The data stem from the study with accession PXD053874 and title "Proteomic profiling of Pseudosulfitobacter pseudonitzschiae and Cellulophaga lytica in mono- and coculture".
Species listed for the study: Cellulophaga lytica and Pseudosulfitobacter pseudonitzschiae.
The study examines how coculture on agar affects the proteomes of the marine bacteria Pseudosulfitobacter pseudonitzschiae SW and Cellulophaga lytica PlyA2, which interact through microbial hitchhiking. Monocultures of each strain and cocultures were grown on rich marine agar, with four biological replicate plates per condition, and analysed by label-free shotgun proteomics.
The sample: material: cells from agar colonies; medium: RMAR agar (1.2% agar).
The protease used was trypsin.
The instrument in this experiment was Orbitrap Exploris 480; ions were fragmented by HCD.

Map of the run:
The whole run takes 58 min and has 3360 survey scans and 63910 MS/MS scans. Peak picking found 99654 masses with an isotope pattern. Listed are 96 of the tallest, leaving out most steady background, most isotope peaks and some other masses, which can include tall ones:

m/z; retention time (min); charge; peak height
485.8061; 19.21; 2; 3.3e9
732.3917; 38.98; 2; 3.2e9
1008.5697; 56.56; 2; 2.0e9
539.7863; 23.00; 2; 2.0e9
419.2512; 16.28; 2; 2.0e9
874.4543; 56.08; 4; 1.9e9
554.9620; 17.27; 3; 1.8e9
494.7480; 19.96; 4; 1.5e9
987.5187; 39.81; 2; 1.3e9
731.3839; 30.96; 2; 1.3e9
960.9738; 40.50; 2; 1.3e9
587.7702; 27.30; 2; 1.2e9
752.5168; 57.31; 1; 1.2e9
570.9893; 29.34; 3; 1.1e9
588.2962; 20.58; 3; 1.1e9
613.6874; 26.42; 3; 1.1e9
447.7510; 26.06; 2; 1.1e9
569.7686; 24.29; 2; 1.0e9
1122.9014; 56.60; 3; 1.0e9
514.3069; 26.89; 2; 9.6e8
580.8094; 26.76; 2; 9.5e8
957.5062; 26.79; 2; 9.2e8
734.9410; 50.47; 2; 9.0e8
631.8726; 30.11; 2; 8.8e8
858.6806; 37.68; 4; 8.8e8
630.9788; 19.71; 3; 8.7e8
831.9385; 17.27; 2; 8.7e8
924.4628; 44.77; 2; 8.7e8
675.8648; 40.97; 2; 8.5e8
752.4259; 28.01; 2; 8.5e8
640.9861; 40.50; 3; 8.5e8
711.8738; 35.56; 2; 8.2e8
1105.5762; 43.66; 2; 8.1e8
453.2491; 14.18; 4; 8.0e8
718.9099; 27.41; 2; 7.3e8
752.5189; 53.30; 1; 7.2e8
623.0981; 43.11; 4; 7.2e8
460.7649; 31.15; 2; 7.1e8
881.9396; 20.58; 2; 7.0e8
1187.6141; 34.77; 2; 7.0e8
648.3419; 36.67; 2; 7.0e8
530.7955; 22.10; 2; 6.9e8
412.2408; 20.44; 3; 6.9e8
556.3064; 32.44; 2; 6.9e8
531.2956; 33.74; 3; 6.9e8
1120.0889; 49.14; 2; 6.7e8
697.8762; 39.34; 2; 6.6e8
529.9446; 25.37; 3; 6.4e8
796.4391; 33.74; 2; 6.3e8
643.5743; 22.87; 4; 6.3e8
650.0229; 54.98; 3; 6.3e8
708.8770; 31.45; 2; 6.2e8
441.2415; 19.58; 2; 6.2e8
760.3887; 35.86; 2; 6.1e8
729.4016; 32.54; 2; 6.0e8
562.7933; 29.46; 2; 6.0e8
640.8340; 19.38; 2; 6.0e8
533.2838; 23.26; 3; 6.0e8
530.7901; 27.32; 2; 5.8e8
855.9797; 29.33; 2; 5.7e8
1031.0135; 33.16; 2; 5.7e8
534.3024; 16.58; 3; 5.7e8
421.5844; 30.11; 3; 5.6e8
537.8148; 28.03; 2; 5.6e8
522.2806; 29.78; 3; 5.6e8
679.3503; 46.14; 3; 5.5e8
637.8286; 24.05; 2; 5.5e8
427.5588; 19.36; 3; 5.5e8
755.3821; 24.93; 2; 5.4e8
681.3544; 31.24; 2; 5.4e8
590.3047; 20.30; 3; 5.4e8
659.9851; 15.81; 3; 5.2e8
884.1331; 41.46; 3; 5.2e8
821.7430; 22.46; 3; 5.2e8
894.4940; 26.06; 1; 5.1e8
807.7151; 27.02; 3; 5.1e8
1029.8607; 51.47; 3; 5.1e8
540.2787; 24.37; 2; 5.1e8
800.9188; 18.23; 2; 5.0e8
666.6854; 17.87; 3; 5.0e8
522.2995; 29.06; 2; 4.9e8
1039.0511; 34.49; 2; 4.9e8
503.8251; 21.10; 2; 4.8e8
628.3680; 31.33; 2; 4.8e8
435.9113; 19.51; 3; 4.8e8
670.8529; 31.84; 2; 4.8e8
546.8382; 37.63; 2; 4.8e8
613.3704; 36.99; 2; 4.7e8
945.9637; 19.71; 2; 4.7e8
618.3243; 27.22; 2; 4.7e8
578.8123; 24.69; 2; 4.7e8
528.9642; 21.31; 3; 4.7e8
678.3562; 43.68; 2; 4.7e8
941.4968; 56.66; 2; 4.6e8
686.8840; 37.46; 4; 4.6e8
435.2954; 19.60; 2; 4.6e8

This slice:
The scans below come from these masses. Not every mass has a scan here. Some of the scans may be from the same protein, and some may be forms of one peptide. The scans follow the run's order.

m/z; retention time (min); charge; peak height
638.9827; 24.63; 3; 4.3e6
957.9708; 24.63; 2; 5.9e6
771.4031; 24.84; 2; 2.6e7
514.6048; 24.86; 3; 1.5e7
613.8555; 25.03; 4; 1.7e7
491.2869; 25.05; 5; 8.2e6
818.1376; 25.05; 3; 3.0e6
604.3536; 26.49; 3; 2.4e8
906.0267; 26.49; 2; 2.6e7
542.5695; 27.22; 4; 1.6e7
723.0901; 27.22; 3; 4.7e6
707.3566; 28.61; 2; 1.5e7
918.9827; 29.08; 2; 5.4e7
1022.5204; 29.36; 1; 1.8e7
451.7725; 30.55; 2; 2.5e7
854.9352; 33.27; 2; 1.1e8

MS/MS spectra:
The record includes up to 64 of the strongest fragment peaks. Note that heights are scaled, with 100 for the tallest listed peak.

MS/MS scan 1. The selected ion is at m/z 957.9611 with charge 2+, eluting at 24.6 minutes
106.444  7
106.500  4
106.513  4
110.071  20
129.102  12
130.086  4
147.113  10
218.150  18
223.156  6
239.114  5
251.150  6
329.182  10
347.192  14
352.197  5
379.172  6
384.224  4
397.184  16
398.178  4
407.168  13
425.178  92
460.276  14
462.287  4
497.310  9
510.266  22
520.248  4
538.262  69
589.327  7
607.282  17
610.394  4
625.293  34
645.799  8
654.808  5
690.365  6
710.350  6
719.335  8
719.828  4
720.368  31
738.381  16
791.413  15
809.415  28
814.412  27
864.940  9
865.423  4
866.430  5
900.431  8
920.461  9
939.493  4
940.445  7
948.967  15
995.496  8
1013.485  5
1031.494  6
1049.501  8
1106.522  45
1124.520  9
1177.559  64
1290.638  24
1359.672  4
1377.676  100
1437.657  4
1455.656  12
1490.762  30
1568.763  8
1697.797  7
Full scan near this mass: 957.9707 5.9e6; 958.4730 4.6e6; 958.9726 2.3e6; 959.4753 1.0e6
Annotated peaks: y1 +K = 147.113 | y2 +A = 218.150 | y3 +E = 347.192 | y4 +I = 460.276 | y5 +E = 589.327 | y6 +T = 690.365 | y7 +T = 791.413 | y8 +E = 920.461 | y9 +E = 1049.501 | y10 +G = 1106.522 | y11 +A = 1177.559 | y12 +I = 1290.638 | y13 +S = 1377.676 | y14 +I = 1490.762 | y15 2+ +H = 814.412 | y16 2+ +T = 864.940 | b4 = 425.178 | b5 +I = 538.262 | b6 +S = 625.293 | b7 +I = 738.381 | b8 +A = 809.415 | b9 +G = 866.430 | b11 +EE = 1124.520 | b14 +TTE = 1455.656 | b15 +I = 1568.763 | b16 +E = 1697.797 | y1-H2O = 129.102 | y1-NH3 = 130.086 | y3-H2O = 329.182 | y9-H2O = 1031.494 | y13-H2O = 1359.672 | b4-H2O = 407.168 | b5-H2O = 520.248 | b6-H2O = 607.282 | b7-H2O = 720.368 | b13-H2O 2+ = 654.808 | b14-H2O = 1437.657 | b14-H2O 2+ = 719.335 | a4 = 397.184 | a5 = 510.266 | parent-H2O 2+ = 948.967 | int(HI-CO) = 223.156 | int(TH) = 239.114 | int(HI) = 251.150 | int(THI) = 352.197 | imm(H) = 110.071
Putative peptide: DATHISIAGEETTEIEAK
Conf.: 0.90
From: Dihydrolipoyl dehydrogenase (Celly_3023, F0RCV8)

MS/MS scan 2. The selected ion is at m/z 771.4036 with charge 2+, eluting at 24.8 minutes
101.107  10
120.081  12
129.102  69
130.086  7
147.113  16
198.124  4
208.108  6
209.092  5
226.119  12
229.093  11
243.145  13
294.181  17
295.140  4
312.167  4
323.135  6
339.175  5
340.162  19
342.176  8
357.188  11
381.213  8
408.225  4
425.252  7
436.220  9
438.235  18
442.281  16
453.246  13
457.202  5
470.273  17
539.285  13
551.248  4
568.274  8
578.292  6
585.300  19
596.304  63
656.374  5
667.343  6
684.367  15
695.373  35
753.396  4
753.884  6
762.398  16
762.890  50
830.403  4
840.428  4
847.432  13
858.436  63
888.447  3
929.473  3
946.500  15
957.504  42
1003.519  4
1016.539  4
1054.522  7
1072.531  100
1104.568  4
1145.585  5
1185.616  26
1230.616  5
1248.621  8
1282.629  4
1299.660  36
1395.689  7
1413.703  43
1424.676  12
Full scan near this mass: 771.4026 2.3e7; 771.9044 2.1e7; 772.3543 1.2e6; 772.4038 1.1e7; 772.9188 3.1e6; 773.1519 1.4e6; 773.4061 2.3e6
Annotated peaks: y1 +K = 147.113 | y2 +F = 294.181 | y3 +S = 381.213 | y4 +G = 438.235 | y5 +T = 539.285 | y6 +G = 596.304 | y7 +V = 695.373 | y8 +Y = 858.436 | y9 +V = 957.504 | y10 +D = 1072.531 | y11 +I = 1185.616 | y12 +N = 1299.660 | y13 +N = 1413.703 | b2 +KN = 243.145 | b3 +N = 357.188 | b4 +I = 470.273 | b5 +D = 585.300 | b6 +V = 684.367 | b7 +Y = 847.432 | b8 +V = 946.500 | b9 +G = 1003.519 | b10 +T = 1104.568 | b12 +GS = 1248.621 | b13 +F = 1395.689 | y1-H2O = 129.102 | y1-NH3 = 130.086 | y6-H2O = 578.292 | y8-H2O = 840.428 | y10-H2O = 1054.522 | y12-NH3 = 1282.629 | b2-NH3 = 226.119 | b3-H2O = 339.175 | b3-NH3 = 340.162 | b4-NH3 = 453.246 | b5-NH3 = 568.274 | b6-NH3 = 667.343 | b7-NH3 = 830.403 | b8-NH3 = 929.473 | b12-H2O = 1230.616 | a1 = 101.107 | a6 = 656.374 | parent-H2O 2+ = 762.398 | parent-NH3 2+ = 762.890 | int(NN) = 229.093 | int(NNI) = 342.176 | int(NNID) = 457.202 | imm(F) = 120.081
Putative peptide: KNNIDVYVGTGSFK
Conf.: 0.99
From: Dihydrolipoyl dehydrogenase (Celly_3023, F0RCV8)

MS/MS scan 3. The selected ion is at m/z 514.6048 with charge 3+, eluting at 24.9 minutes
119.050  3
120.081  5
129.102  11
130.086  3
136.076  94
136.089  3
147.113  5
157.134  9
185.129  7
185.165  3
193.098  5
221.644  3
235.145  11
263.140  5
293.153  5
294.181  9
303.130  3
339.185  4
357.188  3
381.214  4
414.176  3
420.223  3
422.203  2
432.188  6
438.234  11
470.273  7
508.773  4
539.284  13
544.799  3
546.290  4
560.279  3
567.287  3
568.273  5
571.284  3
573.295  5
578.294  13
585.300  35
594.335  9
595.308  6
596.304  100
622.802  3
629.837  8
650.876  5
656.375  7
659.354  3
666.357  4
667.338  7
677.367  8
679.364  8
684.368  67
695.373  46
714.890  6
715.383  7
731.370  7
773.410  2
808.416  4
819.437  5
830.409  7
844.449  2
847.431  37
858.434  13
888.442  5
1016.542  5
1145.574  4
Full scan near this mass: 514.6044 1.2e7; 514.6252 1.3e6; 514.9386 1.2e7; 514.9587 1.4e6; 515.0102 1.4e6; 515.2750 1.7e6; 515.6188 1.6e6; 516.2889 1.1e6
Same neutral mass as scan 2, in a different charge state and at about the same time. The peaks in common include scan 2's y1, y2, y3, y4, y5, y6, y7 and y8.
Annotated peaks: y1 +K = 147.113 | y2 +F = 294.181 | y3 +S = 381.214 | y4 +G = 438.234 | y5 +T = 539.284 | y6 +G = 596.304 | y7 +V = 695.373 | y8 +Y = 858.434 | b3 +KNN = 357.188 | b4 +I = 470.273 | b5 +D = 585.300 | b5 2+ = 293.153 | b6 +V = 684.368 | b7 +Y = 847.431 | y1-H2O = 129.102 | y1-NH3 = 130.086 | y4-H2O = 420.223 | y6-H2O = 578.294 | y7-H2O = 677.367 | y7-H2O 2+ = 339.185 | b5-H2O = 567.287 | b5-NH3 = 568.273 | b6-H2O = 666.357 | b6-NH3 = 667.338 | b7-NH3 = 830.409 | a6 = 656.375 | a7 = 819.437 | int(VY-CO) = 235.145 | int(VY) = 263.140 | int(GTGS) = 303.130 | imm(F) = 120.081 | imm(Y) = 136.076
Putative peptide: KNNIDVYVGTGSFK
Conf.: 0.99
From: Dihydrolipoyl dehydrogenase (Celly_3023, F0RCV8)
Further peaks fit a co-eluting peptide: IAVIEKDNIELER (3+), giving b2 = 185.129 | y4 = 546.290 | y7 = 888.442 | y8 = 1016.542 | y9 = 1145.574

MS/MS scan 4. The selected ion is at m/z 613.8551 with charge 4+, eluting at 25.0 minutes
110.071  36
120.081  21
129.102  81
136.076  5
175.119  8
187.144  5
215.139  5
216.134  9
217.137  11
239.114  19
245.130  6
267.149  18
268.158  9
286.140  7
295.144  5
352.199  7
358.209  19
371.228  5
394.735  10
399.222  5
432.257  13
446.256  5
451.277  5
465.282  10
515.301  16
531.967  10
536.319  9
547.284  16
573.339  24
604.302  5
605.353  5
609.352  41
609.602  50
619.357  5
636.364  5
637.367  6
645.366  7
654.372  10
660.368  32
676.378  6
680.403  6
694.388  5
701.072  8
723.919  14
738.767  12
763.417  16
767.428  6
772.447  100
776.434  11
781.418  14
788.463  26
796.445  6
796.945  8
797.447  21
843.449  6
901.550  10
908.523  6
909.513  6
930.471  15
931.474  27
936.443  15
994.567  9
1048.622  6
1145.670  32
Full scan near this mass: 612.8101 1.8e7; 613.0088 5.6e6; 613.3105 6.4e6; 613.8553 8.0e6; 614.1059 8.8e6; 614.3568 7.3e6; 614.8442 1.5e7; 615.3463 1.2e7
Annotated peaks: y1 +R = 175.119 | y3 +KE = 432.257 | y4 +D = 547.284 | y5 +L = 660.368 | y6 +K = 788.463 | y6 2+ = 394.735 | y7 +I = 901.550 | y7 2+ = 451.277 | y8 +F = 1048.622 | y9 +P = 1145.670 | y9 2+ = 573.339 | y11 2+ +TL = 680.403 | y12 2+ +S = 723.919 | y13 2+ +P = 772.447 | y13 3+ = 515.301 | y16 2+ +GSK = 908.523 | y18 2+ +AT = 994.567 | y19 3+ +I = 701.072 | y20 3+ +I = 738.767 | b2 +HT = 239.114 | b3 +I = 352.199 | b4 +I = 465.282 | b5 +A = 536.319 | b6 +T = 637.367 | b7 +G = 694.388 | b8 +S = 781.418 | b9 +K = 909.513 | b13 2+ = 654.372 | b15 2+ +PF = 776.434 | b6-H2O = 619.357 | b7-H2O = 676.378 | b8-H2O = 763.417 | b9-H2O 2+ = 446.256 | b13-H2O 2+ = 645.366 | b15-H2O 2+ = 767.428 | parent-H2O 4+ = 609.352 | parent-NH3 4+ = 609.602 | int(TI-CO) = 187.144 | int(TI) = 215.139 | int(SK) = 216.134 | int(PF) = 245.130 | int(PST) = 286.140 | int(PSTL) = 399.222 | imm(H) = 110.071 | imm(F) = 120.081
Putative peptide: HTIIATGSKPSTLPFIKLDKER
Conf.: 0.99
From: Dihydrolipoyl dehydrogenase (Celly_3023, F0RCV8)

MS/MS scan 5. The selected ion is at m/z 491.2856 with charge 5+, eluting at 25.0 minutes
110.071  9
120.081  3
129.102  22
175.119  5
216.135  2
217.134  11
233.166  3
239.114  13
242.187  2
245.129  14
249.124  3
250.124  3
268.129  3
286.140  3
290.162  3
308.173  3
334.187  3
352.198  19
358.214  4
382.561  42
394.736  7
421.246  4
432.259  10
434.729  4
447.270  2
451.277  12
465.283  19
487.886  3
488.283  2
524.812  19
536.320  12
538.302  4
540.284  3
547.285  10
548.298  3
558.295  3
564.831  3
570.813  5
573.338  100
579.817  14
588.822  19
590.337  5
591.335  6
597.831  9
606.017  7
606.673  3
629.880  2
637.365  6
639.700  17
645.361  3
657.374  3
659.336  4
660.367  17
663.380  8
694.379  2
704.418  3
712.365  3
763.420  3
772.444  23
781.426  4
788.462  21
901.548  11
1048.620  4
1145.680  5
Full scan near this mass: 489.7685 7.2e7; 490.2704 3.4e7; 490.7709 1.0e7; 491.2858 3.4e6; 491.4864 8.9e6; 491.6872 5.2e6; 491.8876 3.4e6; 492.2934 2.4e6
Same neutral mass as scan 4, at another charge and at about the same time. Shared peaks include that scan's y6, y6 2+, y7, y7 2+, y8, y9, y9 2+ and y13 2+.
Annotated peaks: y1 +R = 175.119 | y3 +KE = 432.259 | y4 +D = 547.285 | y5 +L = 660.367 | y6 +K = 788.462 | y6 2+ = 394.736 | y7 +I = 901.548 | y7 2+ = 451.277 | y8 +F = 1048.620 | y8 2+ = 524.812 | y9 +P = 1145.680 | y9 2+ = 573.338 | y9 3+ = 382.561 | y10 2+ +L = 629.880 | y13 2+ +PST = 772.444 | y16 3+ +GSK = 606.017 | y17 3+ +T = 639.700 | y18 3+ +A = 663.380 | b2 +HT = 239.114 | b3 +I = 352.198 | b4 +I = 465.283 | b5 +A = 536.320 | b6 +T = 637.365 | b8 +GS = 781.426 | b12 2+ = 597.831 | y9-NH3 2+ = 564.831 | b3-H2O = 334.187 | b4-H2O = 447.270 | b11-H2O 2+ = 538.302 | b12-H2O 2+ = 588.822 | b13-H2O 2+ = 645.361 | int(SK) = 216.135 | int(PF-CO) = 217.134 | int(IK) = 242.187 | int(PF) = 245.129 | int(PST-H2O) = 268.129 | int(PST) = 286.140 | int(LPF) = 358.214 | imm(H) = 110.071 | imm(F) = 120.081
Putative peptide: HTIIATGSKPSTLPFIKLDKER
Conf.: 0.99
From: Dihydrolipoyl dehydrogenase (Celly_3023, F0RCV8)

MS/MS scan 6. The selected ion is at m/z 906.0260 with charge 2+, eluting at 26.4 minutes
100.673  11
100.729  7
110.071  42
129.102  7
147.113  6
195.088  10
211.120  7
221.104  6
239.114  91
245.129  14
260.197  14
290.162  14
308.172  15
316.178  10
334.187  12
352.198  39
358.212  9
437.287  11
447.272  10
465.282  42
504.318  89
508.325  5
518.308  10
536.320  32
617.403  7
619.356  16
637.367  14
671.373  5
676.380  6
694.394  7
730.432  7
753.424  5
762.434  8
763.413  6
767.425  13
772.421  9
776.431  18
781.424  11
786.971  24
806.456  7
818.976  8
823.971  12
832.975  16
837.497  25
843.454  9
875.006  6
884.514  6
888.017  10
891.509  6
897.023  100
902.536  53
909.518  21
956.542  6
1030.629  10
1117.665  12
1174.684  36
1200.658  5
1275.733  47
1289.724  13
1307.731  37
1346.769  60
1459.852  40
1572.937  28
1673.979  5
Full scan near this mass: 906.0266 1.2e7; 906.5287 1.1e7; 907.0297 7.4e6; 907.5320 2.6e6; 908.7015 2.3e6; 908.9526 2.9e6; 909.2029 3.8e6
Compared with scan 4, this peptide measures about 641.35 Da lighter. Recurring here: scan 4's b3, b4, b5, b6, b7, b8, b9 and b15 2+. Shifted by that mass: scan 4's y6 to 147.113 (y1 here), y7 to 260.197 (y2 here), y9 to 504.318 (y4 here).
Annotated peaks: y1 +K = 147.113 | y2 +I = 260.197 | y4 +PF = 504.318 | y5 +L = 617.403 | y8 +PST = 902.536 | y9 +K = 1030.629 | y10 +S = 1117.665 | y11 +G = 1174.684 | y12 +T = 1275.733 | y13 +A = 1346.769 | y14 +I = 1459.852 | y14 2+ = 730.432 | y15 +I = 1572.937 | y15 2+ = 786.971 | y16 +T = 1673.979 | y16 2+ = 837.497 | b2 +HT = 239.114 | b3 +I = 352.198 | b4 +I = 465.282 | b5 +A = 536.320 | b6 +T = 637.367 | b7 +G = 694.394 | b8 +S = 781.424 | b9 +K = 909.518 | b13 = 1307.731 | b15 2+ +PF = 776.431 | b16 2+ +I = 832.975 | y1-H2O = 129.102 | b2-H2O = 221.104 | b3-H2O = 334.187 | b4-H2O = 447.272 | b5-H2O = 518.308 | b6-H2O = 619.356 | b7-H2O = 676.380 | b8-H2O = 763.413 | b9-H2O = 891.509 | b13-H2O = 1289.724 | b15-H2O 2+ = 767.425 | b16-H2O 2+ = 823.971 | a2 = 211.120 | a4 = 437.287 | a5 = 508.325 | a8 = 753.424 | parent-H2O 2+ = 897.023 | int(PF) = 245.129 | int(LPF) = 358.212 | imm(H) = 110.071
Putative peptide: HTIIATGSKPSTLPFIK
Conf.: 0.99
From: Dihydrolipoyl dehydrogenase (Celly_3023, F0RCV8)

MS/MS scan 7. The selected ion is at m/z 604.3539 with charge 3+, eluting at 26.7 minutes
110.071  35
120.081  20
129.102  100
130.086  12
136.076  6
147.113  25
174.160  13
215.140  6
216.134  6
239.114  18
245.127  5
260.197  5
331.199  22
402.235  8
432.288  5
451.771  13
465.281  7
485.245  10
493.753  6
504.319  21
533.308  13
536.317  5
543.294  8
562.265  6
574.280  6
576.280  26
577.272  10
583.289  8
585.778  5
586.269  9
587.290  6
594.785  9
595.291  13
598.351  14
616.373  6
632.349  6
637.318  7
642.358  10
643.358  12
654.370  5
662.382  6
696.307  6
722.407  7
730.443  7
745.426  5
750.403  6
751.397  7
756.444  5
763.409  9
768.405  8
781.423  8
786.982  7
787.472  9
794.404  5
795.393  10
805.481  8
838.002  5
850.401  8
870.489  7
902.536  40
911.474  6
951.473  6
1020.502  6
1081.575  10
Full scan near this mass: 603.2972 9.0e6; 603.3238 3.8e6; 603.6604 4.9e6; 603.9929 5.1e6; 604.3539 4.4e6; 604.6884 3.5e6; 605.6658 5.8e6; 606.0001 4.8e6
Same neutral mass as scan 6, in a different charge state and at about the same time. Shared peaks include scan 6's b2, b4, b5, b8, y1, y2, y4 and y8.
Annotated peaks: y1 +K = 147.113 | y2 +I = 260.197 | y4 +PF = 504.319 | y7 +STL = 805.481 | y8 +P = 902.536 | y8 2+ = 451.771 | b2 +HT = 239.114 | b4 +II = 465.281 | b5 +A = 536.317 | b8 +TGS = 781.423 | b13 2+ = 654.370 | y1-H2O = 129.102 | y1-NH3 = 130.086 | y7-H2O = 787.472 | b8-H2O = 763.409 | parent-H2O 3+ = 598.351 | imm(H) = 110.071 | imm(F) = 120.081
Putative peptide: HTIIATGSKPSTLPFIK
Conf.: 0.99
From: Dihydrolipoyl dehydrogenase (Celly_3023, F0RCV8)

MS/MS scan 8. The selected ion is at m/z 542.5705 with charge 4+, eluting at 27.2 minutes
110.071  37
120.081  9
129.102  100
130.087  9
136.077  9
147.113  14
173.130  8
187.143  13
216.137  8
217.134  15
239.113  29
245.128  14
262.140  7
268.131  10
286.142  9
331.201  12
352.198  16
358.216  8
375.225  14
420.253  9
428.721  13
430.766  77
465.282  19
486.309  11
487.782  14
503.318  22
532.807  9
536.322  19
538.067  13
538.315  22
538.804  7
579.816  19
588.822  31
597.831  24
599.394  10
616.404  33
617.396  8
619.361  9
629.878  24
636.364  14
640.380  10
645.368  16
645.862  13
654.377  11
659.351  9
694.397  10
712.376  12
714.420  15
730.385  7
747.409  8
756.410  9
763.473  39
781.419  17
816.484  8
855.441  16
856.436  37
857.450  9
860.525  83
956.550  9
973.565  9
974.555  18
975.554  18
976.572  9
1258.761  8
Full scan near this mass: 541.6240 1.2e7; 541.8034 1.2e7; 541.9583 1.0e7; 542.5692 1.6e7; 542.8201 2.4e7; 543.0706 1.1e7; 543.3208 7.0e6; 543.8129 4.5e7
Against scan 4, the neutral mass is about 285.14 Da lighter. Recurring here: scan 4's b2, b3, b4, b5, b7, b8 and b13 2+. Moved by the same mass: scan 4's y3 to 147.113 (y1 here), y4 to 262.140 (y2 here), y5 to 375.225 (y3 here), y6 to 503.318 (y4 here), y7 to 616.404 (y5 here).
Annotated peaks: y1 +K = 147.113 | y2 +D = 262.140 | y3 +L = 375.225 | y4 +K = 503.318 | y5 +I = 616.404 | y6 +F = 763.473 | y7 +P = 860.525 | y7 2+ = 430.766 | y11 = 1258.761 | y11 2+ = 629.878 | y11 3+ = 420.253 | y15 2+ = 816.484 | b2 +HT = 239.113 | b3 +I = 352.198 | b4 +I = 465.282 | b5 +A = 536.322 | b7 +TG = 694.397 | b8 +S = 781.419 | b12 2+ = 597.831 | b13 2+ +L = 654.377 | y1-H2O = 129.102 | y1-NH3 = 130.087 | y18-NH3 2+ = 956.550 | b6-H2O = 619.361 | b12-H2O 2+ = 588.822 | b13-H2O 2+ = 645.368 | b13-NH3 2+ = 645.862 | parent-H2O 4+ = 538.067 | parent-NH3 4+ = 538.315 | int(SK) = 216.137 | int(PF-CO) = 217.134 | int(PF) = 245.128 | int(PST-H2O) = 268.131 | int(PST) = 286.142 | int(LPF) = 358.216 | int(PFIK) = 486.309 | int(PFIKL) = 599.394 | int(PFIKLD) = 714.420 | imm(H) = 110.071 | imm(F) = 120.081
Putative peptide: HTIIATGSKPSTLPFIKLDK
Conf.: 0.99
From: Dihydrolipoyl dehydrogenase (Celly_3023, F0RCV8)

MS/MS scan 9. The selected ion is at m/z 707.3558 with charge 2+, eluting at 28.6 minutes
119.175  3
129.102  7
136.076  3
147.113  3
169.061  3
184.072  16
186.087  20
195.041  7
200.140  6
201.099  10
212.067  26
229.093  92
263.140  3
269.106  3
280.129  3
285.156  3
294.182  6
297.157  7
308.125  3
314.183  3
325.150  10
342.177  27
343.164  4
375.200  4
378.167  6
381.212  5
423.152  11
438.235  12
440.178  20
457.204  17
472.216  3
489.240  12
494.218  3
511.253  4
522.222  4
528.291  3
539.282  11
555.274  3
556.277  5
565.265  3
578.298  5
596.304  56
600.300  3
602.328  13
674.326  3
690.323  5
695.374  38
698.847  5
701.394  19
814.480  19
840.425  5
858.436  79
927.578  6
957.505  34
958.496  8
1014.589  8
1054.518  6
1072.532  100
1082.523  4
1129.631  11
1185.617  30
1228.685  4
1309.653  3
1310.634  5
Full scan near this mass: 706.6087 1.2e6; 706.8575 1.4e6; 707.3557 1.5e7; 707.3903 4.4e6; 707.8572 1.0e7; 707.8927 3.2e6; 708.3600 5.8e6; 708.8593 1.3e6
Relative to scan 3, this peptide measures about 128.10 Da lighter. The peaks in common include scan 3's y1, y2, y3, y4, y5, y6, y7 and y8. Shifted by that mass: scan 3's b3 to 229.093 (b2 here), b4 to 342.177 (b3 here), b5 to 457.204 (b4 here), b6 to 556.277 (b5 here).
Annotated peaks: y1 +K = 147.113 | y2 +F = 294.182 | y3 +S = 381.212 | y4 +G = 438.235 | y5 +T = 539.282 | y6 +G = 596.304 | y7 +V = 695.374 | y8 +Y = 858.436 | y9 +V = 957.505 | y10 +D = 1072.532 | y11 +I = 1185.617 | b2 +NN = 229.093 | b3 +I = 342.177 | b4 +D = 457.204 | b5 +V = 556.277 | y1-H2O = 129.102 | y6-H2O = 578.298 | y8-H2O = 840.425 | y10-H2O = 1054.518 | b2-NH3 = 212.067 | b3-NH3 = 325.150 | b4-NH3 = 440.178 | a2 = 201.099 | a3 = 314.183 | parent-NH3 2+ = 698.847 | int(VY) = 263.140 | int(NID) = 343.164 | int(DVY) = 378.167 | imm(Y) = 136.076
Putative peptide: NNIDVYVGTGSFK
Conf.: 0.99
From: Dihydrolipoyl dehydrogenase (Celly_3023, F0RCV8)
Further peaks fit a co-eluting peptide: ANVDSLIVINNNK (2+), giving b2 = 186.087 | b3 = 285.156 | y3 = 375.200 | y4 = 489.240 | b6 = 600.300 | y5 = 602.328 | y6 = 701.394 | y7 = 814.480 | y9 = 1014.589 | y11 = 1228.685

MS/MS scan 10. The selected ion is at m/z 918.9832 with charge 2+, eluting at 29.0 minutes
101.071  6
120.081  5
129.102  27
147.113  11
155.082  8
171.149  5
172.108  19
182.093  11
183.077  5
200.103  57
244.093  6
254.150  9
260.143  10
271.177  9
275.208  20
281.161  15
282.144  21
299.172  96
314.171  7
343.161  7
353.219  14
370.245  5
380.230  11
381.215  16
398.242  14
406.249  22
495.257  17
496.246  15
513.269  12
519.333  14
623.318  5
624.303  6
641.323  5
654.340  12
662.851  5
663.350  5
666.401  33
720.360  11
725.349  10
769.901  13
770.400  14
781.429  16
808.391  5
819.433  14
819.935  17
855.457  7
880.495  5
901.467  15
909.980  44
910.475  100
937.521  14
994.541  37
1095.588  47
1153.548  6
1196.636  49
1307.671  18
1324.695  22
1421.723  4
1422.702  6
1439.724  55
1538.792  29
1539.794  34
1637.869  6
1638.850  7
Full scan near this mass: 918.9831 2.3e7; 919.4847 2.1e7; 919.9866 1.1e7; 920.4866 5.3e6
Annotated peaks: y1 +K = 147.113 | y2 +K = 275.208 | y3 +M = 406.249 | y4 +L = 519.333 | y5 +F = 666.401 | y6 +D = 781.429 | y7 +V = 880.495 | y8 +G = 937.521 | y9 +G = 994.541 | y10 +T = 1095.588 | y11 +T = 1196.636 | y12 +Q = 1324.695 | y12 2+ = 662.851 | y13 +D = 1439.724 | y13 2+ = 720.360 | y14 +V = 1538.792 | y14 2+ = 769.901 | y15 +V = 1637.869 | y15 2+ = 819.433 | b2 +QA = 200.103 | b3 +V = 299.172 | b4 +V = 398.242 | b5 +D = 513.269 | b6 +Q = 641.323 | y1-H2O = 129.102 | y12-NH3 = 1307.671 | y12-NH3 2+ = 654.340 | y13-H2O = 1421.723 | y13-NH3 = 1422.702 | b2-H2O = 182.093 | b2-NH3 = 183.077 | b3-H2O = 281.161 | b3-NH3 = 282.144 | b4-H2O = 380.230 | b4-NH3 = 381.215 | b5-H2O = 495.257 | b5-NH3 = 496.246 | b6-H2O = 623.318 | b6-NH3 = 624.303 | b7-NH3 = 725.349 | b12-H2O = 1153.548 | a1 = 101.071 | a2 = 172.108 | a3 = 271.177 | a4 = 370.245 | parent-H2O 2+ = 909.980 | parent-NH3 2+ = 910.475 | int(DQ) = 244.093 | int(MK) = 260.143 | int(VVD) = 314.171 | int(VDQ) = 343.161 | imm(F) = 120.081 | y12 2+ isotope = 663.350 | y14 2+ isotope = 770.400 | y15 2+ isotope = 819.935 | y14 isotope = 1539.794
Putative peptide: QAVVDQTTGGVDFLMKK
Conf.: 0.99
From: Dihydrolipoyl dehydrogenase (Celly_3023, F0RCV8)

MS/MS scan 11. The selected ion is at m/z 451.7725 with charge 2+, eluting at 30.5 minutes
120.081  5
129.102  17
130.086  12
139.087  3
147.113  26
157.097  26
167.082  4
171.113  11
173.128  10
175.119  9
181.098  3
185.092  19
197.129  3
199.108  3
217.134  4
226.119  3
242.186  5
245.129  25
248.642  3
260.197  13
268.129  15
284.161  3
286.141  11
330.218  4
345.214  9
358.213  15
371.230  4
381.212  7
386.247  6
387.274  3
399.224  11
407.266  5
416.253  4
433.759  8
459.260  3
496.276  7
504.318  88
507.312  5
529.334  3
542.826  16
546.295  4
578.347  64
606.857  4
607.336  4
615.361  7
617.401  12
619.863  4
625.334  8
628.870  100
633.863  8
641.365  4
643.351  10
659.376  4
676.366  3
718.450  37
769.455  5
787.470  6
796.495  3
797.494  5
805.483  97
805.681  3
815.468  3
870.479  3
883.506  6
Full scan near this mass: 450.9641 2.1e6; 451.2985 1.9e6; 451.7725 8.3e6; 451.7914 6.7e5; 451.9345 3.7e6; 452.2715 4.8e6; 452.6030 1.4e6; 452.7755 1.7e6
Against scan 6, this peptide measures about 908.51 Da lighter. Shared peaks include scan 6's y1, y2, y4 and y5. Shifted by that mass: scan 6's b13 to 399.224 (b4 here).
Annotated peaks: y1 +K = 147.113 | y2 +I = 260.197 | y3 +F = 407.266 | y4 +P = 504.318 | y5 +L = 617.401 | y6 +T = 718.450 | y7 +S = 805.483 | b2 +PS = 185.092 | b3 +T = 286.141 | b4 +L = 399.224 | b5 +P = 496.276 | b6 +F = 643.351 | y1-H2O = 129.102 | y1-NH3 = 130.086 | y2-H2O = 242.186 | y7-H2O = 787.470 | b2-H2O = 167.082 | b3-H2O = 268.129 | b4-H2O = 381.212 | b6-H2O = 625.334 | a2 = 157.097 | a4 = 371.230 | int(PF-CO) = 217.134 | int(PF) = 245.129 | int(LPF) = 358.213 | int(TLPF) = 459.260 | imm(F) = 120.081
Putative peptide: PSTLPFIK
Conf.: 0.99
From: Dihydrolipoyl dehydrogenase (Celly_3023, F0RCV8)

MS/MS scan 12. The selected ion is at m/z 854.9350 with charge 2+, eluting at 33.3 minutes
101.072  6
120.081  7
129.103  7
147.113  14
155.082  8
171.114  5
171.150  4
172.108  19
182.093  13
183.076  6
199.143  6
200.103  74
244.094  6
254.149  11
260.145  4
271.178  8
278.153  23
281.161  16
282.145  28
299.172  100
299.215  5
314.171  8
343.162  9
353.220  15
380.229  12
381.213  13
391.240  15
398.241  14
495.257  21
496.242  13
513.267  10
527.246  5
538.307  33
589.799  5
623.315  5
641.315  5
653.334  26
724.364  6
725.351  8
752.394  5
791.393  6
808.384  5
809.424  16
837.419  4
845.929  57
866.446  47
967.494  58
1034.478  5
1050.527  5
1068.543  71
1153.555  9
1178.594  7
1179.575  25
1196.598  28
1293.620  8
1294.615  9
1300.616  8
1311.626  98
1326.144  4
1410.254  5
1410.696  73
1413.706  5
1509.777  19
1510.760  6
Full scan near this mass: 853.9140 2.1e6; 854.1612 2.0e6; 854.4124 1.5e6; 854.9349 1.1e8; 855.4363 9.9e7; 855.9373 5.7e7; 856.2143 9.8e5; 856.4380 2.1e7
Against scan 10, the neutral mass is about 128.10 Da lighter. The peaks in common include that scan's b2, b3, b4, b5 and y1. Shifted by that mass: that scan's y3 to 278.153 (y2 here), y4 to 391.240 (y3 here), y5 to 538.307 (y4 here), y6 to 653.334 (y5 here), y8 to 809.424 (y7 here).
Annotated peaks: y1 +K = 147.113 | y2 +M = 278.153 | y3 +L = 391.240 | y4 +F = 538.307 | y5 +D = 653.334 | y7 +GV = 809.424 | y8 +G = 866.446 | y9 +T = 967.494 | y10 +T = 1068.543 | y11 +Q = 1196.598 | y12 +D = 1311.626 | y13 +V = 1410.696 | y14 +V = 1509.777 | b2 +QA = 200.103 | b3 +V = 299.172 | b4 +V = 398.241 | b5 +D = 513.267 | y1-H2O = 129.103 | y2-H2O = 260.145 | y10-H2O = 1050.527 | y11-H2O = 1178.594 | y11-NH3 = 1179.575 | y11-H2O 2+ = 589.799 | y12-H2O = 1293.620 | b2-H2O = 182.093 | b2-NH3 = 183.076 | b3-H2O = 281.161 | b3-NH3 = 282.145 | b4-H2O = 380.229 | b4-NH3 = 381.213 | b5-H2O = 495.257 | b5-NH3 = 496.242 | b6-H2O = 623.315 | b7-H2O = 724.364 | b7-NH3 = 725.351 | b12-H2O = 1153.555 | b13-H2O = 1300.616 | b14-H2O = 1413.706 | a1 = 101.072 | a2 = 172.108 | a3 = 271.178 | parent-H2O 2+ = 845.929 | int(AV) = 171.114 | int(VV-CO) = 171.150 | int(VV) = 199.143 | int(DQ) = 244.094 | int(VVD) = 314.171 | int(VDQ) = 343.162 | imm(F) = 120.081 | y12-H2O isotope = 1294.615
Putative peptide: QAVVDQTTGGVDFLMK
Conf.: 0.99
From: Dihydrolipoyl dehydrogenase (Celly_3023, F0RCV8)

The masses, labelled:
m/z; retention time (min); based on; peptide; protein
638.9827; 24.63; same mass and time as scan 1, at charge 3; DATHISIAGEETTEIEAK; Dihydrolipoyl dehydrogenase (F0RCV8)
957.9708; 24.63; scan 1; DATHISIAGEETTEIEAK; Dihydrolipoyl dehydrogenase (F0RCV8)
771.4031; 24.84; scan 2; KNNIDVYVGTGSFK; Dihydrolipoyl dehydrogenase (F0RCV8)
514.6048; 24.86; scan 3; KNNIDVYVGTGSFK; Dihydrolipoyl dehydrogenase (F0RCV8)
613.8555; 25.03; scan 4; HTIIATGSKPSTLPFIKLDKER; Dihydrolipoyl dehydrogenase (F0RCV8)
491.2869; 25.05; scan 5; HTIIATGSKPSTLPFIKLDKER; Dihydrolipoyl dehydrogenase (F0RCV8)
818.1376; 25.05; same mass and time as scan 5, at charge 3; HTIIATGSKPSTLPFIKLDKER; Dihydrolipoyl dehydrogenase (F0RCV8)
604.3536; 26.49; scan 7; HTIIATGSKPSTLPFIK; Dihydrolipoyl dehydrogenase (F0RCV8)
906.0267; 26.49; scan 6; HTIIATGSKPSTLPFIK; Dihydrolipoyl dehydrogenase (F0RCV8)
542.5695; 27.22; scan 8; HTIIATGSKPSTLPFIKLDK; Dihydrolipoyl dehydrogenase (F0RCV8)
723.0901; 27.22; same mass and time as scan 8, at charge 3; HTIIATGSKPSTLPFIKLDK; Dihydrolipoyl dehydrogenase (F0RCV8)
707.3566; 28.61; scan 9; NNIDVYVGTGSFK; Dihydrolipoyl dehydrogenase (F0RCV8)
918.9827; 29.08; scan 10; QAVVDQTTGGVDFLMKK; Dihydrolipoyl dehydrogenase (F0RCV8)
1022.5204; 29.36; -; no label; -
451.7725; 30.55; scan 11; PSTLPFIK; Dihydrolipoyl dehydrogenase (F0RCV8)
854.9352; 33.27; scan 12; QAVVDQTTGGVDFLMK; Dihydrolipoyl dehydrogenase (F0RCV8)

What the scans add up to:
- Scans 1, 2, 3, 4, 5, 6, 7, 8, 9, 10, 11 and 12: 9 peptides of Dihydrolipoyl dehydrogenase (Celly_3023, F0RCV8). These scans cover residues 112-181 of its 488 residues.